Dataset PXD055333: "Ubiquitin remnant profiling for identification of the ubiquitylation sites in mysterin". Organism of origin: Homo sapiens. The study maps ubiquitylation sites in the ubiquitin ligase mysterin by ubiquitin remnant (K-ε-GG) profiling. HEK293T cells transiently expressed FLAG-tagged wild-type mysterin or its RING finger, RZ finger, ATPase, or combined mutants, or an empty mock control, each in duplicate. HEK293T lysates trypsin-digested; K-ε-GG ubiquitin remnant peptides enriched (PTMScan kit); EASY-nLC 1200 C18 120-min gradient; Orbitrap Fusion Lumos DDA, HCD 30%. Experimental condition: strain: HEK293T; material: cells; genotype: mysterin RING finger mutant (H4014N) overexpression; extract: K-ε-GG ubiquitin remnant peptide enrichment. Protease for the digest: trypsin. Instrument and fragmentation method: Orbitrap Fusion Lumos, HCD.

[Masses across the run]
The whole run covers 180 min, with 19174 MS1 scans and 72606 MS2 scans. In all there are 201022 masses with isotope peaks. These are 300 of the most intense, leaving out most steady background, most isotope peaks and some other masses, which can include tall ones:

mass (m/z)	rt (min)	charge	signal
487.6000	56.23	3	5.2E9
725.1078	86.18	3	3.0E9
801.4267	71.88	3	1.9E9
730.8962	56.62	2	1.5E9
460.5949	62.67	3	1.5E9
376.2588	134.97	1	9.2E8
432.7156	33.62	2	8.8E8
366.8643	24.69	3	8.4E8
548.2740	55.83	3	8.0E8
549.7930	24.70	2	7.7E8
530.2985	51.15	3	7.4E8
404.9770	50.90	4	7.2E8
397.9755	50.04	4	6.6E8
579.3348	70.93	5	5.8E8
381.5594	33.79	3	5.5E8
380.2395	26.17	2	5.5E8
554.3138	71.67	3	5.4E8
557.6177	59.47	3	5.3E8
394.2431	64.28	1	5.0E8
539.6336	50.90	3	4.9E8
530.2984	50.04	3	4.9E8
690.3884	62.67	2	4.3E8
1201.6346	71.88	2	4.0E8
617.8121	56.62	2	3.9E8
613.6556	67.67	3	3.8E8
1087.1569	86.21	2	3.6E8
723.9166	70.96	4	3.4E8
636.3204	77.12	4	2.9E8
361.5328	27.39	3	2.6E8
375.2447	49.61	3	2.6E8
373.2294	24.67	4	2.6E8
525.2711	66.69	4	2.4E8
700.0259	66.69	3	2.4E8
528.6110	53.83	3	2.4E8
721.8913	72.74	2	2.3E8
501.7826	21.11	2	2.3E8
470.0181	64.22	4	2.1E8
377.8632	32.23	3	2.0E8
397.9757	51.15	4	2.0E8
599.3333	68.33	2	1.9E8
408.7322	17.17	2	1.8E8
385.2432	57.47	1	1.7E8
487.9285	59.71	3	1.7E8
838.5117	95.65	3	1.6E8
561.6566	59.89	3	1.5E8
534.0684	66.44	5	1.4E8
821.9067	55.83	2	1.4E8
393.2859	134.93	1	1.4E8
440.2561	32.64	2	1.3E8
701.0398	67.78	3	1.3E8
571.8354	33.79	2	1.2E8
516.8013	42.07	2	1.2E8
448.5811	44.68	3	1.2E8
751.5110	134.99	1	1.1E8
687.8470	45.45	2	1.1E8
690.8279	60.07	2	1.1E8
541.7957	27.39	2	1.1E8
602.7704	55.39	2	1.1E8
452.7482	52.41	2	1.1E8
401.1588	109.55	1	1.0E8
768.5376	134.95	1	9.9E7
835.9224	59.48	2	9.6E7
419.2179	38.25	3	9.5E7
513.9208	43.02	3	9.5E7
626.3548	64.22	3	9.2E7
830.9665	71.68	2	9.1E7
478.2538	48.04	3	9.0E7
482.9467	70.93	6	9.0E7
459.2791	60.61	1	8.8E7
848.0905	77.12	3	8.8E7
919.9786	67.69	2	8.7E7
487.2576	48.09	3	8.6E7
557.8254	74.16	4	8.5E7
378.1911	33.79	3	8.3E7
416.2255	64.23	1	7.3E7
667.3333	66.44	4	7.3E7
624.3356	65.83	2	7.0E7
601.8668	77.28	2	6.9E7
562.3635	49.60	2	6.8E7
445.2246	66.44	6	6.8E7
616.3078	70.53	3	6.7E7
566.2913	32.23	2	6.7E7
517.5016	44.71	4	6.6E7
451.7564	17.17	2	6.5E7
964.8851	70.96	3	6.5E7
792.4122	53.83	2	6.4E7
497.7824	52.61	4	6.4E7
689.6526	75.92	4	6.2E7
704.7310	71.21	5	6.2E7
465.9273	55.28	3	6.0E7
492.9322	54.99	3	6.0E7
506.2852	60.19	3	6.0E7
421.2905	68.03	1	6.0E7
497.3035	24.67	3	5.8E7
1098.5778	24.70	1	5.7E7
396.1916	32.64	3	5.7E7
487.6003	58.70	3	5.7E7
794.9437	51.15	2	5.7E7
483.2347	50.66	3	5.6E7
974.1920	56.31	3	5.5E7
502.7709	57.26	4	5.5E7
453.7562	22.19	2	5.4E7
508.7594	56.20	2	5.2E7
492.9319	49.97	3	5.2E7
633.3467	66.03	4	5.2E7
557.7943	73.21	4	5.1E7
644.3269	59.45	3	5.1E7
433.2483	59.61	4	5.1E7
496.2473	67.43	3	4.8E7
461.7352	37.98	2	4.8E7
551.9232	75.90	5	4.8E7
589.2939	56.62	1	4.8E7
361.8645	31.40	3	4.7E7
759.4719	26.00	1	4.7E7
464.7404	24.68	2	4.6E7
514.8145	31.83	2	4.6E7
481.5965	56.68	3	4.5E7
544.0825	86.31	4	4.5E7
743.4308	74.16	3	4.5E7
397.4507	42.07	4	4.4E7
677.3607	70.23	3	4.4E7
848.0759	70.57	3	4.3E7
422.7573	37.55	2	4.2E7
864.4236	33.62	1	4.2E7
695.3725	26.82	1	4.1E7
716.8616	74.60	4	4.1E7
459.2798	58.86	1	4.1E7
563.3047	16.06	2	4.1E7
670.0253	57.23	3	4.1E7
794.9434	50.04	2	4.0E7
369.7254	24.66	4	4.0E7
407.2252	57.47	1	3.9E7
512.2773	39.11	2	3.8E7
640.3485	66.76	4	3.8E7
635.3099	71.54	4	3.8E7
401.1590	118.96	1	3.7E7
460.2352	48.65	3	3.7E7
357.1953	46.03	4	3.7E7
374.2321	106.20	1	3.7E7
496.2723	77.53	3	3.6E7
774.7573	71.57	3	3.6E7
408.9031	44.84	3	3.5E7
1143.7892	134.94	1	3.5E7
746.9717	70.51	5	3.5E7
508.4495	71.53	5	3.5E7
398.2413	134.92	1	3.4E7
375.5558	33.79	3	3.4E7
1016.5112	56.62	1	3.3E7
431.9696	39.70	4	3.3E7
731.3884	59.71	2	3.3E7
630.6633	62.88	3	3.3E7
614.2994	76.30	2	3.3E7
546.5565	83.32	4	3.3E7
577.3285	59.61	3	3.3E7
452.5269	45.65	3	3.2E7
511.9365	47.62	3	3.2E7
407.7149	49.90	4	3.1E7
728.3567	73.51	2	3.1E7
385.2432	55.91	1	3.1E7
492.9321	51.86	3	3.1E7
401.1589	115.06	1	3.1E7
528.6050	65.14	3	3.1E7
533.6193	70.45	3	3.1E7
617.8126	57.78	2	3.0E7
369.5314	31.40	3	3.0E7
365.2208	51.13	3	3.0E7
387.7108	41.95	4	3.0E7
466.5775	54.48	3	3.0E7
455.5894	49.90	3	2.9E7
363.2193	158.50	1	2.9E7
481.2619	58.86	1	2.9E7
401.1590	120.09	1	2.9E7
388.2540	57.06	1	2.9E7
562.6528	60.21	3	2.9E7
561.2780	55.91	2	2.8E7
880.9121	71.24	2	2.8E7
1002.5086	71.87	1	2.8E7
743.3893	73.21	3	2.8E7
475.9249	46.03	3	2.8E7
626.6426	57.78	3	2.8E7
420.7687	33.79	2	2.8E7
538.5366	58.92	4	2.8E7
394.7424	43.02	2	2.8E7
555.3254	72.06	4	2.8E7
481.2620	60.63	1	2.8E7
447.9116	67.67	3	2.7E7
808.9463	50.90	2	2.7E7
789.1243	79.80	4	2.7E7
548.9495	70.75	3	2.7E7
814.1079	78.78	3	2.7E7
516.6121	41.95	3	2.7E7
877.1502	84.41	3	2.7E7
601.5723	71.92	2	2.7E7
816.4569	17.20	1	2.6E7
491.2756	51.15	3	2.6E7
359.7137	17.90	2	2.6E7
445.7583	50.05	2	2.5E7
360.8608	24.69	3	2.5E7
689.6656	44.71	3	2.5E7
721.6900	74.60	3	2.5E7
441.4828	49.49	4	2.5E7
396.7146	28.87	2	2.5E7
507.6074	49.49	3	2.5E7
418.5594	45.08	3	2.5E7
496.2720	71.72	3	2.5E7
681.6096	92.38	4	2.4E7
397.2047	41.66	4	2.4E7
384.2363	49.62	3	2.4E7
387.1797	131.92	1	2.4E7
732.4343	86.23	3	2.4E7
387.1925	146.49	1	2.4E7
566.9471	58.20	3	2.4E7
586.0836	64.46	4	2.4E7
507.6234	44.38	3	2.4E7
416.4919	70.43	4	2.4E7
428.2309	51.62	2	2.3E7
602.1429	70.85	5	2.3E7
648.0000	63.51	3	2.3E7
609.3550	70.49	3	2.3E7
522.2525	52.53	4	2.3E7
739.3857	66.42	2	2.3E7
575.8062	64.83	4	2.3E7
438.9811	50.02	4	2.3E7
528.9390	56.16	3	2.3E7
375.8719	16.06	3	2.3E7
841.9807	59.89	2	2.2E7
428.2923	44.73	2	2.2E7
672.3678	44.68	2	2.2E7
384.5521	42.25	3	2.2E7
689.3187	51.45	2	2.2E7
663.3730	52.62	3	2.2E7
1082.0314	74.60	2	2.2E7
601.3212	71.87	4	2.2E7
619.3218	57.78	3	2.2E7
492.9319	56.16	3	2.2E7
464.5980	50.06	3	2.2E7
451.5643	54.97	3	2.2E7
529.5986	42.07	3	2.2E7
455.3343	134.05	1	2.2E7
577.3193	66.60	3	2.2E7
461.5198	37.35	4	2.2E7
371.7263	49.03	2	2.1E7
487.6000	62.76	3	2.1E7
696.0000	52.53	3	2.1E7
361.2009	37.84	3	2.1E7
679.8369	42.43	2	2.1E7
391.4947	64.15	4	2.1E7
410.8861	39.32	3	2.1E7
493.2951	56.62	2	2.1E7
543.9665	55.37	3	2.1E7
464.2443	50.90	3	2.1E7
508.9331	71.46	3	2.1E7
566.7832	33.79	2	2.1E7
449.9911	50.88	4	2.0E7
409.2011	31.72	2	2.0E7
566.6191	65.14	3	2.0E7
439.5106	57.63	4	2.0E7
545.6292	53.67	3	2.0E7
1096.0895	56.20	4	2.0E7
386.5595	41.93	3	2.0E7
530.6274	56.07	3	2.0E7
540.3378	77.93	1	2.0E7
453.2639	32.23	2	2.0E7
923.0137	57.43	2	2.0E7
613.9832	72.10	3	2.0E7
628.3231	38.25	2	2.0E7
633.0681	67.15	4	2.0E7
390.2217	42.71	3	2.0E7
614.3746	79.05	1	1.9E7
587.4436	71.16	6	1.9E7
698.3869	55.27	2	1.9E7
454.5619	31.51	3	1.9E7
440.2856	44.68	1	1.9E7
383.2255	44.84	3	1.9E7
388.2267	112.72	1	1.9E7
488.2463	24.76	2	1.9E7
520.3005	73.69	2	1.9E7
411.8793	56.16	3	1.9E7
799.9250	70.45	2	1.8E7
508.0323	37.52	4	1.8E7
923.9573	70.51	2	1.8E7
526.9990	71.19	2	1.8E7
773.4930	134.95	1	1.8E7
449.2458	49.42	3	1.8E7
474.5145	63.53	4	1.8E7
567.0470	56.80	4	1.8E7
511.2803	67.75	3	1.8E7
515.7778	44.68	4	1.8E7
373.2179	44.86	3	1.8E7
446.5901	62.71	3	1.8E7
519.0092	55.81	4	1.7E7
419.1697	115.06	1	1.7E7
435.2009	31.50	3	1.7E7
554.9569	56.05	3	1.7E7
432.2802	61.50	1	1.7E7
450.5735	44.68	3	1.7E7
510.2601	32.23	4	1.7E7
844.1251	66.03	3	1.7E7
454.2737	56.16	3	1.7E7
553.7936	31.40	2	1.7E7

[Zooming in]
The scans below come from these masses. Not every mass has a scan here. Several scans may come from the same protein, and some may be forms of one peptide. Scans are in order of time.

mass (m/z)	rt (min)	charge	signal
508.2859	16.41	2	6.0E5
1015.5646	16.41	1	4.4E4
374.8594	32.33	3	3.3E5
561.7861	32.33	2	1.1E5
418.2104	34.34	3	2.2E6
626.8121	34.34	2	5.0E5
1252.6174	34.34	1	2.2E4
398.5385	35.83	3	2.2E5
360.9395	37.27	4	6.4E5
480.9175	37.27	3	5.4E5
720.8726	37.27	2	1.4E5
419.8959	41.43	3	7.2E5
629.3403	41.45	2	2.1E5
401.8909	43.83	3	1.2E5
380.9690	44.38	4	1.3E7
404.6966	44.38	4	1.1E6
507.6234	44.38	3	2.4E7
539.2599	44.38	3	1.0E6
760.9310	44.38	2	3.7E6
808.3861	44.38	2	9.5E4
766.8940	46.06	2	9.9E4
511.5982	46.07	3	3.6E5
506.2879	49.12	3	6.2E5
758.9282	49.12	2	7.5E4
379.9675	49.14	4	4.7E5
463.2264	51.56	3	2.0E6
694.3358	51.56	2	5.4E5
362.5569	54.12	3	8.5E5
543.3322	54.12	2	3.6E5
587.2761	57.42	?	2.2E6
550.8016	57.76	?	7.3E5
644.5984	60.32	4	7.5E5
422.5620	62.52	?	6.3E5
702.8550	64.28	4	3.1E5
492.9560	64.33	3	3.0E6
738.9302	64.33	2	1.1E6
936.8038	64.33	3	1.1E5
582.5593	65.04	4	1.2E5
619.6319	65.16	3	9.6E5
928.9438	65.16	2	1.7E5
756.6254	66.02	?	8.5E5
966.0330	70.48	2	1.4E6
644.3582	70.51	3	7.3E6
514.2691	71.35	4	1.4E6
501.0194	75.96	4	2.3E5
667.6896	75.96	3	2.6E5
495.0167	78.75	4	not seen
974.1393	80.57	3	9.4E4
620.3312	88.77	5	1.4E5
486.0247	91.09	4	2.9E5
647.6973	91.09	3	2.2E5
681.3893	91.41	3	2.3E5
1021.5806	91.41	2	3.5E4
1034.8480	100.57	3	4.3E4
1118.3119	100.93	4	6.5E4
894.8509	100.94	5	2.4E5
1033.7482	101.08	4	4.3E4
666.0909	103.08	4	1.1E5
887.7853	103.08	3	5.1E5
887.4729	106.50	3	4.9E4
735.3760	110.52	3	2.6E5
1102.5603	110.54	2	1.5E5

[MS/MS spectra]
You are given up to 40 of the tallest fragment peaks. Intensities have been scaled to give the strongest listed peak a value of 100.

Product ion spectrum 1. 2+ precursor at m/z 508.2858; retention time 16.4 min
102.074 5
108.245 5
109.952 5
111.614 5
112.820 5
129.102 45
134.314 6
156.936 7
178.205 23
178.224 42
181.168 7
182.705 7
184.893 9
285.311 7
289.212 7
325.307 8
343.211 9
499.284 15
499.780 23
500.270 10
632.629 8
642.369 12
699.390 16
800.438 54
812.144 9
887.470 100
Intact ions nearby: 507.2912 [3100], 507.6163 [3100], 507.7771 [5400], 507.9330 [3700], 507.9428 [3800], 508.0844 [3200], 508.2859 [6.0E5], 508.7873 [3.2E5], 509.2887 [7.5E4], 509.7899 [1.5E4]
Top candidate: KSTGGK[GG]APR - 0.99
Source protein: Histone H3.2 (H3C15, Q71DI3) (or a close relative)
Interpreted peaks: y3 (343.211), parent-H2O++ (499.284), y5 (642.369), y6 (699.390), y7 (800.438), y8 (887.470)

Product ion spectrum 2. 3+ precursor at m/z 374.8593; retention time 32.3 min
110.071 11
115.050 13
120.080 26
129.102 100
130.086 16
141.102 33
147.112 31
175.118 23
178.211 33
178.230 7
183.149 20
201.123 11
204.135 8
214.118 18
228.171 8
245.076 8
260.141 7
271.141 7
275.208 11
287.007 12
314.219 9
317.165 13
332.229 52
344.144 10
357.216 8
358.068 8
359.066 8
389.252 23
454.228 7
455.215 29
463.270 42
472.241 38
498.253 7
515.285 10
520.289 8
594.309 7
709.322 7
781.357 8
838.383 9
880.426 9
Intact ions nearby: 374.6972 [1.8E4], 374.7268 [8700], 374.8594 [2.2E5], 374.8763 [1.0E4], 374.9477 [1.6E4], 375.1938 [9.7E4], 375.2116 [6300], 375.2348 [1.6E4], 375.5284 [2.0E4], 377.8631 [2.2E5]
Top candidate: KVEDMMK[GG]K - 0.99
Source protein: Elongation factor 2 (EEF2, P13639)
Interpreted peaks: y1-H2O (129.102), y1-NH3 (130.086), y1 (147.112), b2 (228.171), internal VED (344.144), b3 (357.216), y2 (389.252), b4-H2O (454.228), b4-NH3 (455.215), b4 (472.241), y3 (520.289)

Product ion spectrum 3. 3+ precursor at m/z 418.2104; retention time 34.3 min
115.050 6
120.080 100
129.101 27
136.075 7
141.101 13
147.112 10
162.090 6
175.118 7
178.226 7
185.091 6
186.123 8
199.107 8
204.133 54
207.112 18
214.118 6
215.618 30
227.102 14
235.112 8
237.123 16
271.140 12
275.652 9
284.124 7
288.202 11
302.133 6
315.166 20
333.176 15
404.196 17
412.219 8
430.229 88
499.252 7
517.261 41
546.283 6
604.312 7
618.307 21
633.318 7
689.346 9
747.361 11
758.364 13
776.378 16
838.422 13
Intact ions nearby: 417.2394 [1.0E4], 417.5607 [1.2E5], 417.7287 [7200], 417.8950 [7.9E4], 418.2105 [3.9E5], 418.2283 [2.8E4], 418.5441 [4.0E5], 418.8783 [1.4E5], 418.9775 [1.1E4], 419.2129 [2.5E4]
Top candidate: FSK[GG]SATSPEGK - 0.99
Source protein: Elongation factor 2 (EEF2, P13639)
Interpreted peaks: imm F (120.080), y1-H2O (129.101), y1 (147.112), internal SP (185.091), y2-H2O (186.123), internal PE-CO (199.107), y2 (204.133), a2 (207.112), y4++ (215.618), internal PE (227.102), internal PEG (284.124), y3-H2O (315.166), y3 (333.176), y4-H2O (412.219), y4 (430.229), y5-H2O (499.252), y5 (517.261), y6 (618.307), y7 (689.346), y8-H2O (758.364), y8 (776.378)

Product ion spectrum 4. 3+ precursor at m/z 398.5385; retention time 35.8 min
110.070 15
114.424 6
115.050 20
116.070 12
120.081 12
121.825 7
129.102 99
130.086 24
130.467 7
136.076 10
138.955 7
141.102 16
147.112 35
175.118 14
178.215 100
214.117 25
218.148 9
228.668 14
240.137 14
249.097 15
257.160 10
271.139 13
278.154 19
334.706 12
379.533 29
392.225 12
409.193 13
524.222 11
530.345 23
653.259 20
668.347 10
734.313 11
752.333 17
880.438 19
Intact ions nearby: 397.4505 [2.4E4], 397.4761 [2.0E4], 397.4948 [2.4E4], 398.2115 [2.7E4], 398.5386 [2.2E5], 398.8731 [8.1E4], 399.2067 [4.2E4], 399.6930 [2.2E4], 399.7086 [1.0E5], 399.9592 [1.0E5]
Top candidate: AK[GG]KVEDMMK - 0.80 or AKK[GG]VEDMMK - 0.15
Same sequence; the site is what is uncertain.
Source protein: Elongation factor 2 (EEF2, P13639)
Interpreted peaks under the best match: y1-H2O (129.102), y1-NH3 (130.086), y1 (147.112), y2 (278.154), y3 (409.193), y4 (524.222), y5 (653.259), y6-H2O (734.313), y6 (752.333), y7 (880.438)

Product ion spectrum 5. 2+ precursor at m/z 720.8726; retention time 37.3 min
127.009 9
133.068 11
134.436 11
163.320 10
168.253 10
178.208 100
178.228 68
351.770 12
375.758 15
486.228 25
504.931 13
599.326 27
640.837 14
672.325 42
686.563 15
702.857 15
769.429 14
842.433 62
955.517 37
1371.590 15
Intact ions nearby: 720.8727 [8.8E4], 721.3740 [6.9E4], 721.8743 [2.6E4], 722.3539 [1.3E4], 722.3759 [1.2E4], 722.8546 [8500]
Top candidate: NEK[GG]IAVHC[Carbamidomethyl]TVR - 0.90
Source protein: Large ribosomal subunit protein uL5 (RPL11, P62913)
Interpreted peaks: b3 (486.228), b4 (599.326), y5 (672.325), b6 (769.429), y7 (842.433), y8 (955.517)

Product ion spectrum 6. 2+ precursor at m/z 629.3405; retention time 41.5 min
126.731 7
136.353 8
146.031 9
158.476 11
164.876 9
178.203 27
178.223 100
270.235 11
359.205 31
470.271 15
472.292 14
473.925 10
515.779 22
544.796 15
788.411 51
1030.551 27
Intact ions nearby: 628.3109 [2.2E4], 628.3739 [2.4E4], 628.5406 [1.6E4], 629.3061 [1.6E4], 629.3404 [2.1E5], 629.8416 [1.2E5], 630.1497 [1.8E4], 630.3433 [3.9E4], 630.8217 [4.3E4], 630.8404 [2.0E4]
Top candidate: LNK[GG]C[Carbamidomethyl]GVISPR - 0.90
Source protein: Small ribosomal subunit protein uS8 (RPS15A, P62244)
Interpreted peaks: y3 (359.205), b3 (470.271), y4 (472.292), y8++ (515.779), y7 (788.411), y8 (1030.551)

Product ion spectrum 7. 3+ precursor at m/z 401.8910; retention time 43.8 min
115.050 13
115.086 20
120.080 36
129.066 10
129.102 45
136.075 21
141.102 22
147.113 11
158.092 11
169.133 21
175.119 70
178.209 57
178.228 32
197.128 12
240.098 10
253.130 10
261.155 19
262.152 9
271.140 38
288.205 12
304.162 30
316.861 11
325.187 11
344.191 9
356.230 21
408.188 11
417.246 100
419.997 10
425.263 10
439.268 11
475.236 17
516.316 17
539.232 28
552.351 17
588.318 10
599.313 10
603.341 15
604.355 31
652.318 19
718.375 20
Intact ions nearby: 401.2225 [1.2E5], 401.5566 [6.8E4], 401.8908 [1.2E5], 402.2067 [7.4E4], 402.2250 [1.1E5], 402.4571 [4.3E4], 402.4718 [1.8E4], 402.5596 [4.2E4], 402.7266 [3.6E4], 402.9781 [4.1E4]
Top candidate: IK[GG]PVLMM[Oxidation]NK - 0.80 or IK[GG]PVLM[Oxidation]MNK - 0.10
Same sequence; the site is what is uncertain.
Source protein: Elongation factor 2 (EEF2, P13639)
Interpreted peaks under the best match: y1-H2O (129.102), y1 (147.113), y2 (261.155), y3-CH4SO (344.191), b2 (356.230), y3 (408.188), y4-CH4SO (475.236), y4 (539.232), b4 (552.351), y5-CH4SO (588.318), y5 (652.318)

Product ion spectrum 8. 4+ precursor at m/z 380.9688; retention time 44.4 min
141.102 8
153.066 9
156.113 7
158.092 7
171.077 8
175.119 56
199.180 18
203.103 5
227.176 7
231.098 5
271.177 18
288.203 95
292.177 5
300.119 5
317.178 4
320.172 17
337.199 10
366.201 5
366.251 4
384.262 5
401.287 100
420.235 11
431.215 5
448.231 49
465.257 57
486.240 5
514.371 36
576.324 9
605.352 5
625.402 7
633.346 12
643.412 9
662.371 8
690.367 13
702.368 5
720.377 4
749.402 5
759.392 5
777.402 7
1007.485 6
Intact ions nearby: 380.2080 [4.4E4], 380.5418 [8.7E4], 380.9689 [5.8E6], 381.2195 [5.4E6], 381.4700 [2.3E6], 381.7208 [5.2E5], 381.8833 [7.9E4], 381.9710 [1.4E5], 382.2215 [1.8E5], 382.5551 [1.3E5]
Top candidate: RYQK[GG]STELLIR - 0.99
Source protein: Histone H3.2 (H3C15, Q71DI3) (or a close relative)
Interpreted peaks: y1-NH3 (158.092), y1 (175.119), internal LL-CO (199.180), internal TE-CO (203.103), internal LL (227.176), internal TE (231.098), y2-NH3 (271.177), y2 (288.203), a2 (292.177), b2 (320.172), y3-NH3 (384.262), y3 (401.287), a3 (420.235), b6-NH3++ (431.215), b3 (448.231), y4 (514.371), y5-H2O (625.402), y5 (643.412), a4 (662.371), b4 (690.367), a5 (749.402), b5-H2O (759.392), b5 (777.402), b7 (1007.485)

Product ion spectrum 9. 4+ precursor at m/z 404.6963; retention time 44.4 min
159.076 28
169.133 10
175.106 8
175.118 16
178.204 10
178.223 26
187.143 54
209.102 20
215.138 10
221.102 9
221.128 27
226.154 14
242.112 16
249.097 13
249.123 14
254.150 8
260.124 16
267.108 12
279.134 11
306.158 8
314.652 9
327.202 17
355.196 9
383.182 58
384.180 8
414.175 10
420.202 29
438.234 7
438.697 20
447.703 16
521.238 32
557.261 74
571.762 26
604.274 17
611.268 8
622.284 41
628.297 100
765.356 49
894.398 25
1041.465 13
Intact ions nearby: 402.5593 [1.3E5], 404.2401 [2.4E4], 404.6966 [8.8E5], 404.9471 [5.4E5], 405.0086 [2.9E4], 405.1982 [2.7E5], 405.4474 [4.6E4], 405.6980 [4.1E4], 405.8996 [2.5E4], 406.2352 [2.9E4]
Top candidate: TGTITTFEHAHNMR - 0.99
Source protein: Elongation factor 2 (EEF2, P13639)
Interpreted peaks: b2 (159.076), y1 (175.118), internal TI-CO (187.143), internal HA (209.102), internal TI (215.138), internal TF-CO (221.128), b3-H2O (242.112), internal EH-H2O (249.097), internal TF (249.123), b3 (260.124), internal EH (267.108), y4++ (279.134), y2 (306.158), y5++ (314.652), b4-H2O (355.196), y6++ (383.182), internal FEH (414.175), y3 (420.202), y7-H2O++ (438.697), y7++ (447.703), y8++ (521.238), y4 (557.261), y9++ (571.762), y5-NH3 (611.268), y10++ (622.284), y5 (628.297), y6 (765.356), y7 (894.398), y8 (1041.465)

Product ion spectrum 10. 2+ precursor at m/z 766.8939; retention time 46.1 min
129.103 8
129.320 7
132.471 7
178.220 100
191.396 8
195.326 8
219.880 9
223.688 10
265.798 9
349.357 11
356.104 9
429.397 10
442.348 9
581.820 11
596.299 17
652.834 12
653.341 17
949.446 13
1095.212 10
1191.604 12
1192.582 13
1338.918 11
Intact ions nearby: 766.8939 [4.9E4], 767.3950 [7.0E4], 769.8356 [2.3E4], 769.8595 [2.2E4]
Top candidate: LDIK[GG]LDSEDKDK - 0.90
Source protein: Elongation factor 2 (EEF2, P13639)
Interpreted peaks: y1-H2O (129.103), y9++ (596.299), y10++ (652.834), y10++ isotope (653.341), y8 (949.446), y9 (1191.604)

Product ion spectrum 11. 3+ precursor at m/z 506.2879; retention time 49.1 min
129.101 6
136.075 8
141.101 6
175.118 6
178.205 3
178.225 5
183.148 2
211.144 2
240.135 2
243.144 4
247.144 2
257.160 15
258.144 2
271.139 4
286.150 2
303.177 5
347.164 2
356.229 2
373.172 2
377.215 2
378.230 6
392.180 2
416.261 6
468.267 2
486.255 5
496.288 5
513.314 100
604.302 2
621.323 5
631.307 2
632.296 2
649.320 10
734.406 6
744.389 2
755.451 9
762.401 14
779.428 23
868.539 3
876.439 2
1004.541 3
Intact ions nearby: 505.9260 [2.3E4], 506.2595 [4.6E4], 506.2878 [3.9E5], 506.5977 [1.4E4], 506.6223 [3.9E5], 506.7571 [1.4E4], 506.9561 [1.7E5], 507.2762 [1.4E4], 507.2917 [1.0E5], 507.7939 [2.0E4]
Top candidate: KEDLYLK[GG]PIQR - 0.99
Source protein: Elongation factor 2 (EEF2, P13639)
Interpreted peaks: imm Y (136.075), y1 (175.118), internal PI-CO (183.148), internal PI (211.144), b2-H2O (240.135), y4++ (257.160), b2 (258.144), y2-NH3 (286.150), y2 (303.177), internal LK[GG] (356.229), b3 (373.172), y5++ (378.230), internal DLY (392.180), y3 (416.261), b4 (486.255), y4-NH3 (496.288), y4 (513.314), a5 (621.323), b5-H2O (631.307), b5-NH3 (632.296), b5 (649.320), a6 (734.406), b6-H2O (744.389), y5 (755.451), b6 (762.401), y6 (868.539), b7 (1004.541)

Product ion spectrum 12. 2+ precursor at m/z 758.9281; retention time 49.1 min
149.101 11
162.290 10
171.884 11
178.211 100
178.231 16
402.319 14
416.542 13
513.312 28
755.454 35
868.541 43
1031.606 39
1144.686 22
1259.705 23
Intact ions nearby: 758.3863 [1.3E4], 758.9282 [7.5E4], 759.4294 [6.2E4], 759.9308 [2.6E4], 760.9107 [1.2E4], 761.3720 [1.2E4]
The same neutral mass as scan 11, at another charge and at about the same time. Recurring here: that scan's y4, y5 and y6.
Top candidate: KEDLYLK[GG]PIQR - 0.99
Source protein: Elongation factor 2 (EEF2, P13639)
Interpreted peaks: y4 (513.312), y5 (755.454), y6 (868.541), y7 (1031.606), y8 (1144.686), y9 (1259.705)

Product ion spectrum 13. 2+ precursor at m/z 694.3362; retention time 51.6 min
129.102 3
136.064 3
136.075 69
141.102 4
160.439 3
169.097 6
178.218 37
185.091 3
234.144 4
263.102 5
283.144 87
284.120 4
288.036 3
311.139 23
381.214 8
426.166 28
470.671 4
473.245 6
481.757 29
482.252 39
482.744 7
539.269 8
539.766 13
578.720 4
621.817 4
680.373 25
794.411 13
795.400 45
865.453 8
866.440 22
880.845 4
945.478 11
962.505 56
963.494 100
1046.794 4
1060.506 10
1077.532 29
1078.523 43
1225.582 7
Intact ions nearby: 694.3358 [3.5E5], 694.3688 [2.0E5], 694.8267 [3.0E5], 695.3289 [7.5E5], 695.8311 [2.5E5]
Top candidate: YFDPANGK[GG]FSK - 0.99
Source protein: Elongation factor 2 (EEF2, P13639)
Interpreted peaks: y1-H2O (129.102), imm Y (136.075), internal PA-CO (141.102), internal PA (169.097), y2 (234.144), internal FD (263.102), a2 (283.144), b2 (311.139), y3 (381.214), b3 (426.166), y8-NH3++ (473.245), y8++ (481.757), y9++ (539.269), y5 (680.373), y6 (794.411), y7 (865.453), y8-NH3 (945.478), y8 (962.505), y9-NH3 (1060.506), y9 (1077.532)

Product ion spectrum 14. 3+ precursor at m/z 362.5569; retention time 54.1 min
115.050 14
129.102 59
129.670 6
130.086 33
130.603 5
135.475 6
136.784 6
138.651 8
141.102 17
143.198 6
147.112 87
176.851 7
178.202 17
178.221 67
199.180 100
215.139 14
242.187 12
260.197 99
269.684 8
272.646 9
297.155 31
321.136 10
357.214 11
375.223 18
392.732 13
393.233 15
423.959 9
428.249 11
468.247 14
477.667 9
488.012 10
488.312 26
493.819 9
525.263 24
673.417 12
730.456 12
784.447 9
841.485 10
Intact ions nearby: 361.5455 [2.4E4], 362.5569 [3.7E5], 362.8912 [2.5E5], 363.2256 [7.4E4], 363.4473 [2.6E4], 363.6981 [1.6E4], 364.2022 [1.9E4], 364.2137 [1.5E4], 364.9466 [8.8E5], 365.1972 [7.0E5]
Top candidate: LIEK[GG]LDIK - 0.99
Source protein: Elongation factor 2 (EEF2, P13639)
Interpreted peaks: y1-H2O (129.102), y1-NH3 (130.086), y2++ (130.603), y1 (147.112), a2 (199.180), y2-H2O (242.187), y2 (260.197), y3-H2O (357.214), y3 (375.223), y4 (488.312), y5 (730.456), y6-H2O (841.485)

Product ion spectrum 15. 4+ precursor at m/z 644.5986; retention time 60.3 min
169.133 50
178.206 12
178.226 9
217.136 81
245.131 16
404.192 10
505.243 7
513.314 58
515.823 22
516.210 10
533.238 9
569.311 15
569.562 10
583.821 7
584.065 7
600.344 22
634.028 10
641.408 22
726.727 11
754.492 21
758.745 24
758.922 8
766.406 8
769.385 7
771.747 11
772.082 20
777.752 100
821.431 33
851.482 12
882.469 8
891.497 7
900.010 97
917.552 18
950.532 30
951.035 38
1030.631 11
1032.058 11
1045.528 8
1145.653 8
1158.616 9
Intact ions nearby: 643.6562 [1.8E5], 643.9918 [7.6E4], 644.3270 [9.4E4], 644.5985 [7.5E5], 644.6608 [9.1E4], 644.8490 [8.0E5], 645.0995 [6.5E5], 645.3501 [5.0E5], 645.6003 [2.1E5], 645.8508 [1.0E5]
Top candidate: IMGPNYTPGKK[GG]EDLYLKPIQR - 0.80 or IMGPNYTPGK[GG]KEDLYLKPIQR - 0.15
Same sequence; the site is what is uncertain.
Source protein: Elongation factor 2 (EEF2, P13639)
Interpreted peaks under the best match: a2 (217.136), b2 (245.131), y4 (513.314), y8++ (515.823), y18++++ (569.311), y18++++ isotope (569.562), y14+++ (600.344), y15+++ (634.028), y5 (641.408), y6 (754.492), y18+++ (758.745), y11++ (758.922), internal PGKK[GG]ED (769.385), y19+++ (777.752), y20+++ (821.431), y13++ (851.482), y14-NH3++ (891.497), y14++ (900.010), y7 (917.552), y15++ (950.532), y15++ isotope (951.035), y8 (1030.631), y16++ (1032.058), y9 (1145.653)

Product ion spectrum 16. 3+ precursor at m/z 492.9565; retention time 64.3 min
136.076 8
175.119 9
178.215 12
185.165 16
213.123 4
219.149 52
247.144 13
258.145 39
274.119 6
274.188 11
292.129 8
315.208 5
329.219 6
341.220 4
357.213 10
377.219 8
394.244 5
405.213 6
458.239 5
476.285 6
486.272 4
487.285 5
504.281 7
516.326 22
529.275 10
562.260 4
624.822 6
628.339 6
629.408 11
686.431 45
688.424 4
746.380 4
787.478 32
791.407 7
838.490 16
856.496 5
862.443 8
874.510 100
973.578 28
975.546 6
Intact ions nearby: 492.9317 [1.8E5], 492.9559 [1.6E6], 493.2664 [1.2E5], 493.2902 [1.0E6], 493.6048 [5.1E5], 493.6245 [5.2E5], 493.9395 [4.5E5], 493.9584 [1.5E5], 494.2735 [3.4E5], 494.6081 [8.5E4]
Top candidate: VFSGLVSTGLK[GG]VR - 0.99
Source protein: Elongation factor 2 (EEF2, P13639)
Interpreted peaks: y1 (175.119), a2 (219.149), b2 (247.144), internal SGL (258.145), internal FSG-H2O (274.119), y2 (274.188), internal FSG (292.129), y4++ (315.208), internal SGLV (357.213), y6++ (394.244), internal FSGL (405.213), a5 (476.285), b5-H2O (486.272), b5 (504.281), y3 (516.326), y4 (629.408), y5 (686.431), y6 (787.478), y7-H2O (856.496), y7 (874.510), y8 (973.578)
Another precursor seems to contribute: VIQYLAYVASSHK, charge 3, m/z 493.61; its peaks: b3 (341.220), y5 (529.275), y6 (628.339), y7 (791.407), y8 (862.443)

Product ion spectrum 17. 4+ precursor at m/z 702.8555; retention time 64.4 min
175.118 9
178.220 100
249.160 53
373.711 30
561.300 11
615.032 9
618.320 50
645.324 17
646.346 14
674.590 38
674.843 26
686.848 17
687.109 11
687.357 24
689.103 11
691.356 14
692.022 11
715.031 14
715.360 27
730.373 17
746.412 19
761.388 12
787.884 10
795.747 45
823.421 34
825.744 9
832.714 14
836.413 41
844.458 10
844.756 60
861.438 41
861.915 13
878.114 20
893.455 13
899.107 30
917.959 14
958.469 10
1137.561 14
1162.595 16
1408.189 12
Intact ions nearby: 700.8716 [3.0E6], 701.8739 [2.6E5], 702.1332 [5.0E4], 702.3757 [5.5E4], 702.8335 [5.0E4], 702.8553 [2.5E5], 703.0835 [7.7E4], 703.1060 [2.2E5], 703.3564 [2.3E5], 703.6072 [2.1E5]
Top candidate: LYM[Oxidation]K[GG]ARPFPDGLAEDIDKGEVSAR - 0.99
Source protein: Elongation factor 2 (EEF2, P13639)
Interpreted peaks: y1 (175.118), a2 (249.160), y7++ (373.711), y5 (561.300), y6 (618.320), y12++ (645.324), y19+++ (691.356), y20+++ (715.031), y20+++ isotope (715.360), y14++ (730.373), y7 (746.412), y15++ (787.884), y21+++ (795.747), y16++ (836.413), y22+++ (844.756), y8 (861.438), b6 (893.455), y23+++ (899.107), b15++ (917.959), y18++ (958.469)

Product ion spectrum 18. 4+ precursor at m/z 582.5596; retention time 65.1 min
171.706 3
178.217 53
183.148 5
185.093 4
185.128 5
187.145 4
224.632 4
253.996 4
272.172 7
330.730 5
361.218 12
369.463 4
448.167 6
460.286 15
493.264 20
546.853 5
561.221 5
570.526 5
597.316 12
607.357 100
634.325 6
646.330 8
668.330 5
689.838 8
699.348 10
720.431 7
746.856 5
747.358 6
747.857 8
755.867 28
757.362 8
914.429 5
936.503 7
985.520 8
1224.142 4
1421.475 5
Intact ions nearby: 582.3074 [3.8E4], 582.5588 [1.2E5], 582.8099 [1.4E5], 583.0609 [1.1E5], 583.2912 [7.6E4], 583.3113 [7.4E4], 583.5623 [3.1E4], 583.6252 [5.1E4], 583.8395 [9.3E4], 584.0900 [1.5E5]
Top candidate: LAQHFPK[GG]TTEENPIFVVSR - 0.99
Source protein: Serine/threonine-protein kinase TBK1 (TBK1, Q9UHD2)
Interpreted peaks: b2 (185.128), y3 (361.218), y4 (460.286), b5 (597.316), y5 (607.357), b10++ (634.325), b11-H2O++ (689.838), y6 (720.431), b12-H2O++ (746.856), b12-NH3++ (747.358), b12-NH3++ isotope (747.857), b12++ (755.867), b7 (936.503)

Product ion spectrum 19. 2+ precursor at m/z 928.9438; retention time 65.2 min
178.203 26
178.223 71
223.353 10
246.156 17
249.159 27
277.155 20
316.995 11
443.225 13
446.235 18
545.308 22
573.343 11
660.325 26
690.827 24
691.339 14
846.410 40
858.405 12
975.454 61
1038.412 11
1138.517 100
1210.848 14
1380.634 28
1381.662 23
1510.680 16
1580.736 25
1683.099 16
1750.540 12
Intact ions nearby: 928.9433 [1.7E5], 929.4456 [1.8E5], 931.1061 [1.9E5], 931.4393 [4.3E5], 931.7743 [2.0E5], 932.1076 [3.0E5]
Top candidate: YLAEK[GG]YEWDVAEAR - 0.99
Source protein: Elongation factor 2 (EEF2, P13639)
Interpreted peaks: y2 (246.156), a2 (249.159), b2 (277.155), internal AEK[GG] (443.225), y4 (446.235), y5 (545.308), y6 (660.325), y10++ (690.827), y7 (846.410), y8 (975.454), y9 (1138.517), y12 (1580.736)

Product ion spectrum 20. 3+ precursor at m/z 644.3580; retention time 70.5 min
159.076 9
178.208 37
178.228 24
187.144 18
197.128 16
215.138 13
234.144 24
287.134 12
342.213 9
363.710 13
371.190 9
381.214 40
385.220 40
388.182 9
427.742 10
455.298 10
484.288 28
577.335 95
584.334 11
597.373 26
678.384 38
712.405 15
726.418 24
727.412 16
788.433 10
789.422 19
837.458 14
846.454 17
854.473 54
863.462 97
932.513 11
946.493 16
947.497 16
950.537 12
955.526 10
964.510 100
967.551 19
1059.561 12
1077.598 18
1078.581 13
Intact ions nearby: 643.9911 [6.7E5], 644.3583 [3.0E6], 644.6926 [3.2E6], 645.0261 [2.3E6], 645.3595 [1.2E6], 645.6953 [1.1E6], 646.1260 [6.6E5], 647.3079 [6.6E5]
Top candidate: AAK[GG]VLEQLTGQTPVFSK - 0.99
Source protein: Large ribosomal subunit protein uL5 (RPL11, P62913)
Interpreted peaks: internal TG (159.076), internal LT-CO (187.144), internal PV (197.128), internal LT (215.138), y2 (234.144), internal TGQ (287.134), internal K[GG]V (342.213), b6++ (363.710), internal LEQ (371.190), y3 (381.214), b3 (385.220), internal TGQT (388.182), b7++ (427.742), internal K[GG]VL (455.298), b4 (484.288), y5 (577.335), b5 (597.373), y6 (678.384), b6 (726.418), y7-H2O (788.433), y7-NH3 (789.422), b7 (854.473), y8 (863.462), y9-H2O (946.493), y9-H2O isotope (947.497), b8-NH3 (950.537), y9 (964.510), b8 (967.551), y10 (1077.598)

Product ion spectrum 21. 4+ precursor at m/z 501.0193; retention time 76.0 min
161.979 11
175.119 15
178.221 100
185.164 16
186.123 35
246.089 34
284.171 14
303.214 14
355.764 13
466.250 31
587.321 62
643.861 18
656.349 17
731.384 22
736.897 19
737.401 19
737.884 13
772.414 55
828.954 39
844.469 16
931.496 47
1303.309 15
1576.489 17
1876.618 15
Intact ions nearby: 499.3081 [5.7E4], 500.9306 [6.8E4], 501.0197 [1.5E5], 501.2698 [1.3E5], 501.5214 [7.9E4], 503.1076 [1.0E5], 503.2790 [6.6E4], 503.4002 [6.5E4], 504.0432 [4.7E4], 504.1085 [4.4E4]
Top candidate: MNVLADALK[GG]SINNAEKR - 0.99
Source protein: Small ribosomal subunit protein uS8 (RPS15A, P62244)
Interpreted peaks: y1 (175.119), b2 (246.089), y2 (303.214), y8++ (466.250), y9++ (587.321), y10++ (643.861), y6 (731.384), y12++ (736.897), y12++ isotope (737.401), y13++ (772.414), y14++ (828.954), y7 (844.469), y8 (931.496)

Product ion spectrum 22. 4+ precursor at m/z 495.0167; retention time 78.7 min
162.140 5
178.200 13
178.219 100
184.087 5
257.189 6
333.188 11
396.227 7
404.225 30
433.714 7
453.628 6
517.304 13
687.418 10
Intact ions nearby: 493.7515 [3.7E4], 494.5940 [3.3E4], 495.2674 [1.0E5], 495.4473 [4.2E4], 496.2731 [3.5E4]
Top candidate: STLTDSLVC[Carbamidomethyl]K[GG]AGIIASAR - 0.60
Source protein: Elongation factor 2 (EEF2, P13639), if the peptide is right
Interpreted peaks: y3 (333.188), y4 (404.225), y5 (517.304), y7 (687.418)

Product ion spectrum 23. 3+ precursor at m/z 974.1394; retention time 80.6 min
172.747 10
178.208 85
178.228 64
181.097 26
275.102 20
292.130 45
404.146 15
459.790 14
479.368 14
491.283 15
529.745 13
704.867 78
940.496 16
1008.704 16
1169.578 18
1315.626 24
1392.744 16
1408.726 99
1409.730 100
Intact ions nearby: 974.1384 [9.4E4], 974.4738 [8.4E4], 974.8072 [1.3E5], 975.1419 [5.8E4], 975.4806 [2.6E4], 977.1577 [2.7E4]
Top candidate: YQEYTNELQETLPQKMFTASSGIK[GG] - 0.40 or YQEYTNELQETLPQK[GG]MFTASSGIK - 0.20
Same sequence; the site is what is uncertain.
Source protein: Serine/threonine-protein kinase TBK1 (TBK1, Q9UHD2), if the peptide is right
Interpreted peaks under the best match: b2-NH3 (275.102), b2 (292.130), b3-NH3 (404.146), y12++ (704.867), y16++ (940.496), y12 (1408.726), y12 isotope (1409.730)

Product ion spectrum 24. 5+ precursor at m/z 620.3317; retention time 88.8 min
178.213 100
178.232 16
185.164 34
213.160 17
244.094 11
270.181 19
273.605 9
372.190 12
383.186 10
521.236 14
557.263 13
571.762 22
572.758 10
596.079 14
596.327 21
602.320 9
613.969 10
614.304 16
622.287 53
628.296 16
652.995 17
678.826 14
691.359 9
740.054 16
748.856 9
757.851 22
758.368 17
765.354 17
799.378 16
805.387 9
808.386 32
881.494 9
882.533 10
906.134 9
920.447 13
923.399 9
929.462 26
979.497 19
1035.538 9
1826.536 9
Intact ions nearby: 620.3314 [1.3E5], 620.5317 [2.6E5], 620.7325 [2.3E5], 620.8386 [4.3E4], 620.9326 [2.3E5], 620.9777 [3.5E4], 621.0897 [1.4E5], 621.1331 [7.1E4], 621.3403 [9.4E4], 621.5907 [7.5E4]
Relative to scan 9, the neutral mass is about 1481.87 Da heavier. Shared peaks include scan 9's y4, y5, y6, y6++, y8++, y9++ and y10++.
Top candidate: IVGLVGVDQFLVK[GG]TGTITTFEHAHNMR - 0.99
Source protein: Elongation factor 2 (EEF2, P13639)
Interpreted peaks: a2 (185.164), b2 (213.160), internal DQ (244.094), b3 (270.181), y6++ (383.186), y8++ (521.236), y4 (557.263), y9++ (571.762), y10++ (622.287), y5 (628.296), y16+++ (652.995), y11++ (678.826), y13-H2O++ (748.856), y13++ (757.851), y6 (765.354), y14-H2O++ (799.378), y14++ (808.386), b9 (881.494), y15-H2O++ (920.447), y15++ (929.462), y17++ (1035.538)

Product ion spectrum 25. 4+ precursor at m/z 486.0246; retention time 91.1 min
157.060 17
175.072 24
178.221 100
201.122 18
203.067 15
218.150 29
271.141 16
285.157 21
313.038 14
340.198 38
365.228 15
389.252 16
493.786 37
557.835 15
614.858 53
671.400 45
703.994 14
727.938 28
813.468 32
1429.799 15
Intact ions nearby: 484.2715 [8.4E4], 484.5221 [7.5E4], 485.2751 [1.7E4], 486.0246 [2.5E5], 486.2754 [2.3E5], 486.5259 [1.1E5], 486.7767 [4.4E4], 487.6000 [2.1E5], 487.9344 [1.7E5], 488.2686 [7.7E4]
Top candidate: SDLGNLLK[GG]ALGRLEEAK - 0.90
Source protein: UDP-N-acetylglucosamine--peptide N-acetylglucosaminyltransferase 110 kDa subunit (OGT, O15294)
Interpreted peaks: a2 (175.072), y2-NH3 (201.122), b2 (203.067), y2 (218.150), internal LGN (285.157), y9++ (493.786), y10++ (614.858), y11++ (671.400), y12++ (727.938), y14++ (813.468)

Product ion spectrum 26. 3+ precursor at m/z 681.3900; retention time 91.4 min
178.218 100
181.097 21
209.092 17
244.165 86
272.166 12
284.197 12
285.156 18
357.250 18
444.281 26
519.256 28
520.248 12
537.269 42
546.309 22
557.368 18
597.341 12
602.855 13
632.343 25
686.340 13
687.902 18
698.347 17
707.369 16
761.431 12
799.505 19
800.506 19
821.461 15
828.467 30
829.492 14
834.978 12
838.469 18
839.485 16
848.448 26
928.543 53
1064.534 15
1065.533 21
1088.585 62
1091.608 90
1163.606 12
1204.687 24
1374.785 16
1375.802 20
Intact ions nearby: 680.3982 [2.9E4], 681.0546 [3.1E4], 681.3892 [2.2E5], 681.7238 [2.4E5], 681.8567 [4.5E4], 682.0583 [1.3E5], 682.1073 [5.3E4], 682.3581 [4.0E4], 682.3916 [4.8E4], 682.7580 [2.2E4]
Top candidate: EPLNTIGLIYEK[GG]ISLPK - 0.99
Source protein: Serine/threonine-protein kinase TBK1 (TBK1, Q9UHD2)
Interpreted peaks: b2-H2O (209.092), y2 (244.165), internal IGL (284.197), y3 (357.250), y4 (444.281), b5-H2O (537.269), y8++ (546.309), y5 (557.368), y9++ (602.855), y11++ (687.902), b7-H2O (707.369), y6 (799.505), y6 isotope (800.506), b8 (838.469), y7 (928.543), y8 (1091.608), y9 (1204.687), y11 (1374.785)

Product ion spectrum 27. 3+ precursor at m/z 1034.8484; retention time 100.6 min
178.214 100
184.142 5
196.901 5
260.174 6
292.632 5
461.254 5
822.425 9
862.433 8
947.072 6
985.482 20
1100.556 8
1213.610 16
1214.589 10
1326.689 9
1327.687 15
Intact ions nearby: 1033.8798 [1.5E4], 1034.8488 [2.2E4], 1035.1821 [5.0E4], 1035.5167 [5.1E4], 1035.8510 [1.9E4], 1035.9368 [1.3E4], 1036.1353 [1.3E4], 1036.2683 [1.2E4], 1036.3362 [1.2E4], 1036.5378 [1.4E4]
Top candidate: FAK[GG]ATGATQQDANASSLLDIYSFWLNR - 0.60
Source protein: a variant or close relative of Nucleolar and coiled-body phosphoprotein 1 (NOLC1, Q14978), if the peptide is right
Interpreted peaks: b3 (461.254), y6 (822.425), b8 (862.433), y7 (985.482), b10-H2O (1100.556), y9 (1213.610), y10 (1326.689), y10 isotope (1327.687)

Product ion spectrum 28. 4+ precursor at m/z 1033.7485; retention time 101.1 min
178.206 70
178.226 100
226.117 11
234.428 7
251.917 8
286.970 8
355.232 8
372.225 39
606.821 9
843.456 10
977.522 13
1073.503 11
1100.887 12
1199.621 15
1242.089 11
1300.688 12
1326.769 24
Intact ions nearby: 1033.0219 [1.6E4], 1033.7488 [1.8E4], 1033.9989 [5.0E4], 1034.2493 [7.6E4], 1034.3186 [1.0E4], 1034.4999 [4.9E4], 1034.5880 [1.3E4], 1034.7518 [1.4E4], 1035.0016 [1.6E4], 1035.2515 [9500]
Top candidate: QLLSLTNQC[Carbamidomethyl]FDIEEEVSK[GG]YQEYTNELQETLPQK - 0.60
Source protein: Serine/threonine-protein kinase TBK1 (TBK1, Q9UHD2), if the peptide is right
Interpreted peaks: b3 (355.232), y3 (372.225), y7 (843.456), y10 (1199.621), y11 (1300.688)

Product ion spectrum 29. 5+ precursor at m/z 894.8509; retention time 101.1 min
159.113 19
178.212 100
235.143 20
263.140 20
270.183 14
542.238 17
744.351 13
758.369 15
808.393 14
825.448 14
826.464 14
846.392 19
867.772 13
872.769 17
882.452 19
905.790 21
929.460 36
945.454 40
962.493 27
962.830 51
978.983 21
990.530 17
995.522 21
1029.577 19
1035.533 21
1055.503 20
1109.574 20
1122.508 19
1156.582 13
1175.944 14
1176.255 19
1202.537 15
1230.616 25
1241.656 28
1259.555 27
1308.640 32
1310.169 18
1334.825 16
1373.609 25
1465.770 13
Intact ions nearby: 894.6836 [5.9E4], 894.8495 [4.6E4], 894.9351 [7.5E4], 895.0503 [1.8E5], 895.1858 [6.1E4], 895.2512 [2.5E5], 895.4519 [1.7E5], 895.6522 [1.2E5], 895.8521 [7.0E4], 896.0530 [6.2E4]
Against scan 24, the neutral mass is about 1372.60 Da heavier. The peaks in common include that scan's y14++, y15++ and y17++.
Top candidate: YVEPIEDVPC[Carbamidomethyl]GNIVGLVGVDQFLVK[GG]TGTITTFEHAHNMR - 0.90
Source protein: Elongation factor 2 (EEF2, P13639)
Interpreted peaks: a2 (235.143), b2 (263.140), internal IVG (270.183), internal PC[Carbamidomethyl]GNI (542.238), y14++ (808.393), b7 (846.392), y22+++ (872.769), y23+++ (905.790), y15++ (929.460), b8 (945.454), y25+++ (962.493), y25+++ isotope (962.830), y16++ (978.983), y26+++ (995.522), y17++ (1035.533), y31+++ (1175.944), b10 (1202.537), y20++ (1230.616), b11 (1259.555), y22++ (1308.640), b12 (1373.609)

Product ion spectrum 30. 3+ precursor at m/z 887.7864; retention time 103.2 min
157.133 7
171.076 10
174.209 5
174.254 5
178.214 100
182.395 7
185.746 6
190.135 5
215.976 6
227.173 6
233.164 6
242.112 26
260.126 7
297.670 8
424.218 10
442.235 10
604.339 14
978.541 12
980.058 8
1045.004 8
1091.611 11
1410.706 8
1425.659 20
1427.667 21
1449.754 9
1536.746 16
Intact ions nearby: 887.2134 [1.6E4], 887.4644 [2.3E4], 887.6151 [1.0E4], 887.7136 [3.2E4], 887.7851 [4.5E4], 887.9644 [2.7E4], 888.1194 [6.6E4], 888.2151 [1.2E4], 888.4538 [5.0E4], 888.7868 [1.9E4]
Top candidate: STAISLFYELSENDLNFIK[GG]QSK - 0.85
Source protein: Elongation factor 2 (EEF2, P13639)
Interpreted peaks: b2-H2O (171.076), b3-H2O (242.112), b3 (260.126), b5-H2O (442.235), y4 (604.339), y7 (978.541), y16++ (1045.004), y8 (1091.611), y11 (1449.754), y12 (1536.746)

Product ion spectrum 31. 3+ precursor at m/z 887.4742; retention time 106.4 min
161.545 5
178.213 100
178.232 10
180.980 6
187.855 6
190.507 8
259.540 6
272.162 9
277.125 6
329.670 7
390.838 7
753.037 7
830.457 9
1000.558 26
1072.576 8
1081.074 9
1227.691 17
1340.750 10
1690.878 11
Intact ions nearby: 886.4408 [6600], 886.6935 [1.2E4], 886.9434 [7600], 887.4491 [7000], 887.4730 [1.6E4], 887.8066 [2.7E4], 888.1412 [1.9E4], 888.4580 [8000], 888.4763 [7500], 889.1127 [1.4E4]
Top candidate: AVTLDPNFLDAYINLGNVLK[GG]EAR - 0.60
Source protein: UDP-N-acetylglucosamine--peptide N-acetylglucosaminyltransferase 110 kDa subunit (OGT, O15294), if the peptide is right
Interpreted peaks: b3 (272.162), y8 (1000.558), y18-NH3++ (1072.576), y18++ (1081.074), y10 (1227.691), y11 (1340.750)

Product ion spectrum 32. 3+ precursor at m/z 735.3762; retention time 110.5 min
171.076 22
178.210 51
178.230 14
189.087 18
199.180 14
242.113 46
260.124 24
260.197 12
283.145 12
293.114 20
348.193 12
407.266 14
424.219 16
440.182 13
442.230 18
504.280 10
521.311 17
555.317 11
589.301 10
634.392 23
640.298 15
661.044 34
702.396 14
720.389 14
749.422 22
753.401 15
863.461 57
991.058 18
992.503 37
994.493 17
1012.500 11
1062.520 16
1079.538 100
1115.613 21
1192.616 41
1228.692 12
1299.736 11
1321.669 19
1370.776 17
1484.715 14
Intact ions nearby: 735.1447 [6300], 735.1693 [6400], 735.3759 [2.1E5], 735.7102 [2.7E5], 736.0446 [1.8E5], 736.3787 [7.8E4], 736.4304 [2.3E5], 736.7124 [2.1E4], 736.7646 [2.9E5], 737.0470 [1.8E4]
Compared with scan 30, this peptide measures about 457.23 Da lighter. Recurring here: scan 30's b3. Moved by the same mass: that scan's y7 to 521.311 (y4 here), y8 to 634.392 (y5 here), y11 to 992.503 (y8 here), y12 to 1079.538 (y9 here).
Top candidate: STAISLFYELSENDLNFIK - 0.99
Source protein: Elongation factor 2 (EEF2, P13639)
Interpreted peaks: b2-H2O (171.076), b2 (189.087), b3-H2O (242.113), b3 (260.124), y2 (260.197), internal YE (293.114), internal SLF (348.193), y3 (407.266), internal FYE (440.182), b5-H2O (442.230), y4-NH3 (504.280), y4 (521.311), b6-H2O (555.317), y5 (634.392), b7 (720.389), y6 (749.422), y7 (863.461), y8 (992.503), b9-H2O (994.493), b9 (1012.500), y9-NH3 (1062.520), y9 (1079.538), y10 (1192.616), y11 (1321.669), y12 (1484.715)

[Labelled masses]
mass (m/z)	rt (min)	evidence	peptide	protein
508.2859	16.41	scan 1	KSTGGK[GG]APR	H3C15 (or a close relative)
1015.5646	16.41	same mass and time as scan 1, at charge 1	KSTGGK[GG]APR	H3C15 (or a close relative)
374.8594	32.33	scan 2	KVEDMMK[GG]K	EEF2
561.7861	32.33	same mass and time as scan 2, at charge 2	KVEDMMK[GG]K	EEF2
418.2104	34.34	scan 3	FSK[GG]SATSPEGK	EEF2
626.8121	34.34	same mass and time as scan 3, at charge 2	FSK[GG]SATSPEGK	EEF2
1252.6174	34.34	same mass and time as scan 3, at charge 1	FSK[GG]SATSPEGK	EEF2
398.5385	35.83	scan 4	AK[GG]KVEDMMK (site uncertain)	EEF2
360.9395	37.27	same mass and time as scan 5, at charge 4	NEK[GG]IAVHC[Carbamidomethyl]TVR	RPL11
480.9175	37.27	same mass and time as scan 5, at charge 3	NEK[GG]IAVHC[Carbamidomethyl]TVR	RPL11
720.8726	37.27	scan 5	NEK[GG]IAVHC[Carbamidomethyl]TVR	RPL11
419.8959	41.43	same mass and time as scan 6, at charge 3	LNK[GG]C[Carbamidomethyl]GVISPR	RPS15A
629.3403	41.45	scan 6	LNK[GG]C[Carbamidomethyl]GVISPR	RPS15A
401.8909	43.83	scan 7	IK[GG]PVLMM[Oxidation]NK (site uncertain)	EEF2
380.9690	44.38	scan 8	RYQK[GG]STELLIR	H3C15 (or a close relative)
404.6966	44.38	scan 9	TGTITTFEHAHNMR	EEF2
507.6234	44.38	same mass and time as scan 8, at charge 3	RYQK[GG]STELLIR	H3C15 (or a close relative)
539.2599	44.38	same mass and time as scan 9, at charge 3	TGTITTFEHAHNMR	EEF2
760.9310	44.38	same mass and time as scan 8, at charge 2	RYQK[GG]STELLIR	H3C15 (or a close relative)
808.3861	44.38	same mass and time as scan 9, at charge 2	TGTITTFEHAHNMR	EEF2
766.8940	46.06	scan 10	LDIK[GG]LDSEDKDK	EEF2
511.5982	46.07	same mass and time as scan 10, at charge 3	LDIK[GG]LDSEDKDK	EEF2
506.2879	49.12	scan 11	KEDLYLK[GG]PIQR	EEF2
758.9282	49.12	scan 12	KEDLYLK[GG]PIQR	EEF2
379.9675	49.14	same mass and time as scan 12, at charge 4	KEDLYLK[GG]PIQR	EEF2
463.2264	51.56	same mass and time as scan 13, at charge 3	YFDPANGK[GG]FSK	EEF2
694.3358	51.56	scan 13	YFDPANGK[GG]FSK	EEF2
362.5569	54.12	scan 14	LIEK[GG]LDIK	EEF2
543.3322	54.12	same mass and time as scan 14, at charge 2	LIEK[GG]LDIK	EEF2
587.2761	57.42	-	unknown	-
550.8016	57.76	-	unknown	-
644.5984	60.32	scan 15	IMGPNYTPGKK[GG]EDLYLKPIQR (site uncertain)	EEF2
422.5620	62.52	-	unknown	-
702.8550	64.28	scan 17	LYM[Oxidation]K[GG]ARPFPDGLAEDIDKGEVSAR	EEF2
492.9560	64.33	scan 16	VFSGLVSTGLK[GG]VR	EEF2
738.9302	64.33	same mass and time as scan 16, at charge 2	VFSGLVSTGLK[GG]VR	EEF2
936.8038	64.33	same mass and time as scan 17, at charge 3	LYM[Oxidation]K[GG]ARPFPDGLAEDIDKGEVSAR	EEF2
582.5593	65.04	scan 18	LAQHFPK[GG]TTEENPIFVVSR	TBK1
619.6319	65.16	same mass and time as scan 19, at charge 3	YLAEK[GG]YEWDVAEAR	EEF2
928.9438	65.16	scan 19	YLAEK[GG]YEWDVAEAR	EEF2
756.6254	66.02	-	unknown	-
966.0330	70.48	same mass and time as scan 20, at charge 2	AAK[GG]VLEQLTGQTPVFSK	RPL11
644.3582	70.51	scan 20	AAK[GG]VLEQLTGQTPVFSK	RPL11
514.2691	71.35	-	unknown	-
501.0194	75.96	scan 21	MNVLADALK[GG]SINNAEKR	RPS15A
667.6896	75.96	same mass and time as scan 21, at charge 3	MNVLADALK[GG]SINNAEKR	RPS15A
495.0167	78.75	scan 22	STLTDSLVC[Carbamidomethyl]K[GG]AGIIASAR (uncertain)	EEF2, if the peptide is right
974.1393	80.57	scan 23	YQEYTNELQETLPQKMFTASSGIK[GG] (only a guess)	TBK1, if the peptide is right
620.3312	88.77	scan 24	IVGLVGVDQFLVK[GG]TGTITTFEHAHNMR	EEF2
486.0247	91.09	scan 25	SDLGNLLK[GG]ALGRLEEAK	OGT
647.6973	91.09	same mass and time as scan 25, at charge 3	SDLGNLLK[GG]ALGRLEEAK	OGT
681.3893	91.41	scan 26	EPLNTIGLIYEK[GG]ISLPK	TBK1
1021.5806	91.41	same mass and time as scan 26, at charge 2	EPLNTIGLIYEK[GG]ISLPK	TBK1
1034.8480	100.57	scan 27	FAK[GG]ATGATQQDANASSLLDIYSFWLNR (uncertain)	a variant or close relative of NOLC1, if the peptide is right
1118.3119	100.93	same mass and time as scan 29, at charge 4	YVEPIEDVPC[Carbamidomethyl]GNIVGLVGVDQFLVK[GG]TGTITTFEHAHNMR	EEF2
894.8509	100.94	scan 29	YVEPIEDVPC[Carbamidomethyl]GNIVGLVGVDQFLVK[GG]TGTITTFEHAHNMR	EEF2
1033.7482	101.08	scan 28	QLLSLTNQC[Carbamidomethyl]FDIEEEVSK[GG]YQEYTNELQETLPQK (uncertain)	TBK1, if the peptide is right
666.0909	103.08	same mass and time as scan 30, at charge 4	STAISLFYELSENDLNFIK[GG]QSK	EEF2
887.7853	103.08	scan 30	STAISLFYELSENDLNFIK[GG]QSK	EEF2
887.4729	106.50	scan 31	AVTLDPNFLDAYINLGNVLK[GG]EAR (uncertain)	OGT, if the peptide is right
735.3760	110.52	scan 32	STAISLFYELSENDLNFIK	EEF2
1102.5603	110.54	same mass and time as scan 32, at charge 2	STAISLFYELSENDLNFIK	EEF2

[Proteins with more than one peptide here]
- Scans 1 and 8: 2 peptides of Histone H3.2 (H3C15, Q71DI3). These scans cover residues 10-18 and 54-64 of its 136 residues. Each could also come from a close relative.
- Scans 2, 3, 4, 7, 9, 10, 11, 12, 13, 14, 15, 16, 17, 19, 24, 29, 30 and 32: 17 peptides of Elongation factor 2 (EEF2, P13639). These scans cover residues 72-93, 151-159, 250-259, 265-283, 315-330, 416-449, 457-495, 602-625 and 634-647 of its 858 residues. Scan 22 may belong here too.
- Scans 5 and 20: 2 peptides of Large ribosomal subunit protein uL5 (RPL11, P62913). These scans cover residues 36-52 and 65-75 of its 178 residues.
- Scans 6 and 21: 2 peptides of Small ribosomal subunit protein uS8 (RPS15A, P62244). These scans cover residues 4-20 and 69-78 of its 130 residues.
- Scans 18 and 26: 2 peptides of Serine/threonine-protein kinase TBK1 (TBK1, Q9UHD2). These scans cover residues 366-401 of its 729 residues. Scans 23 and 28 may belong here too.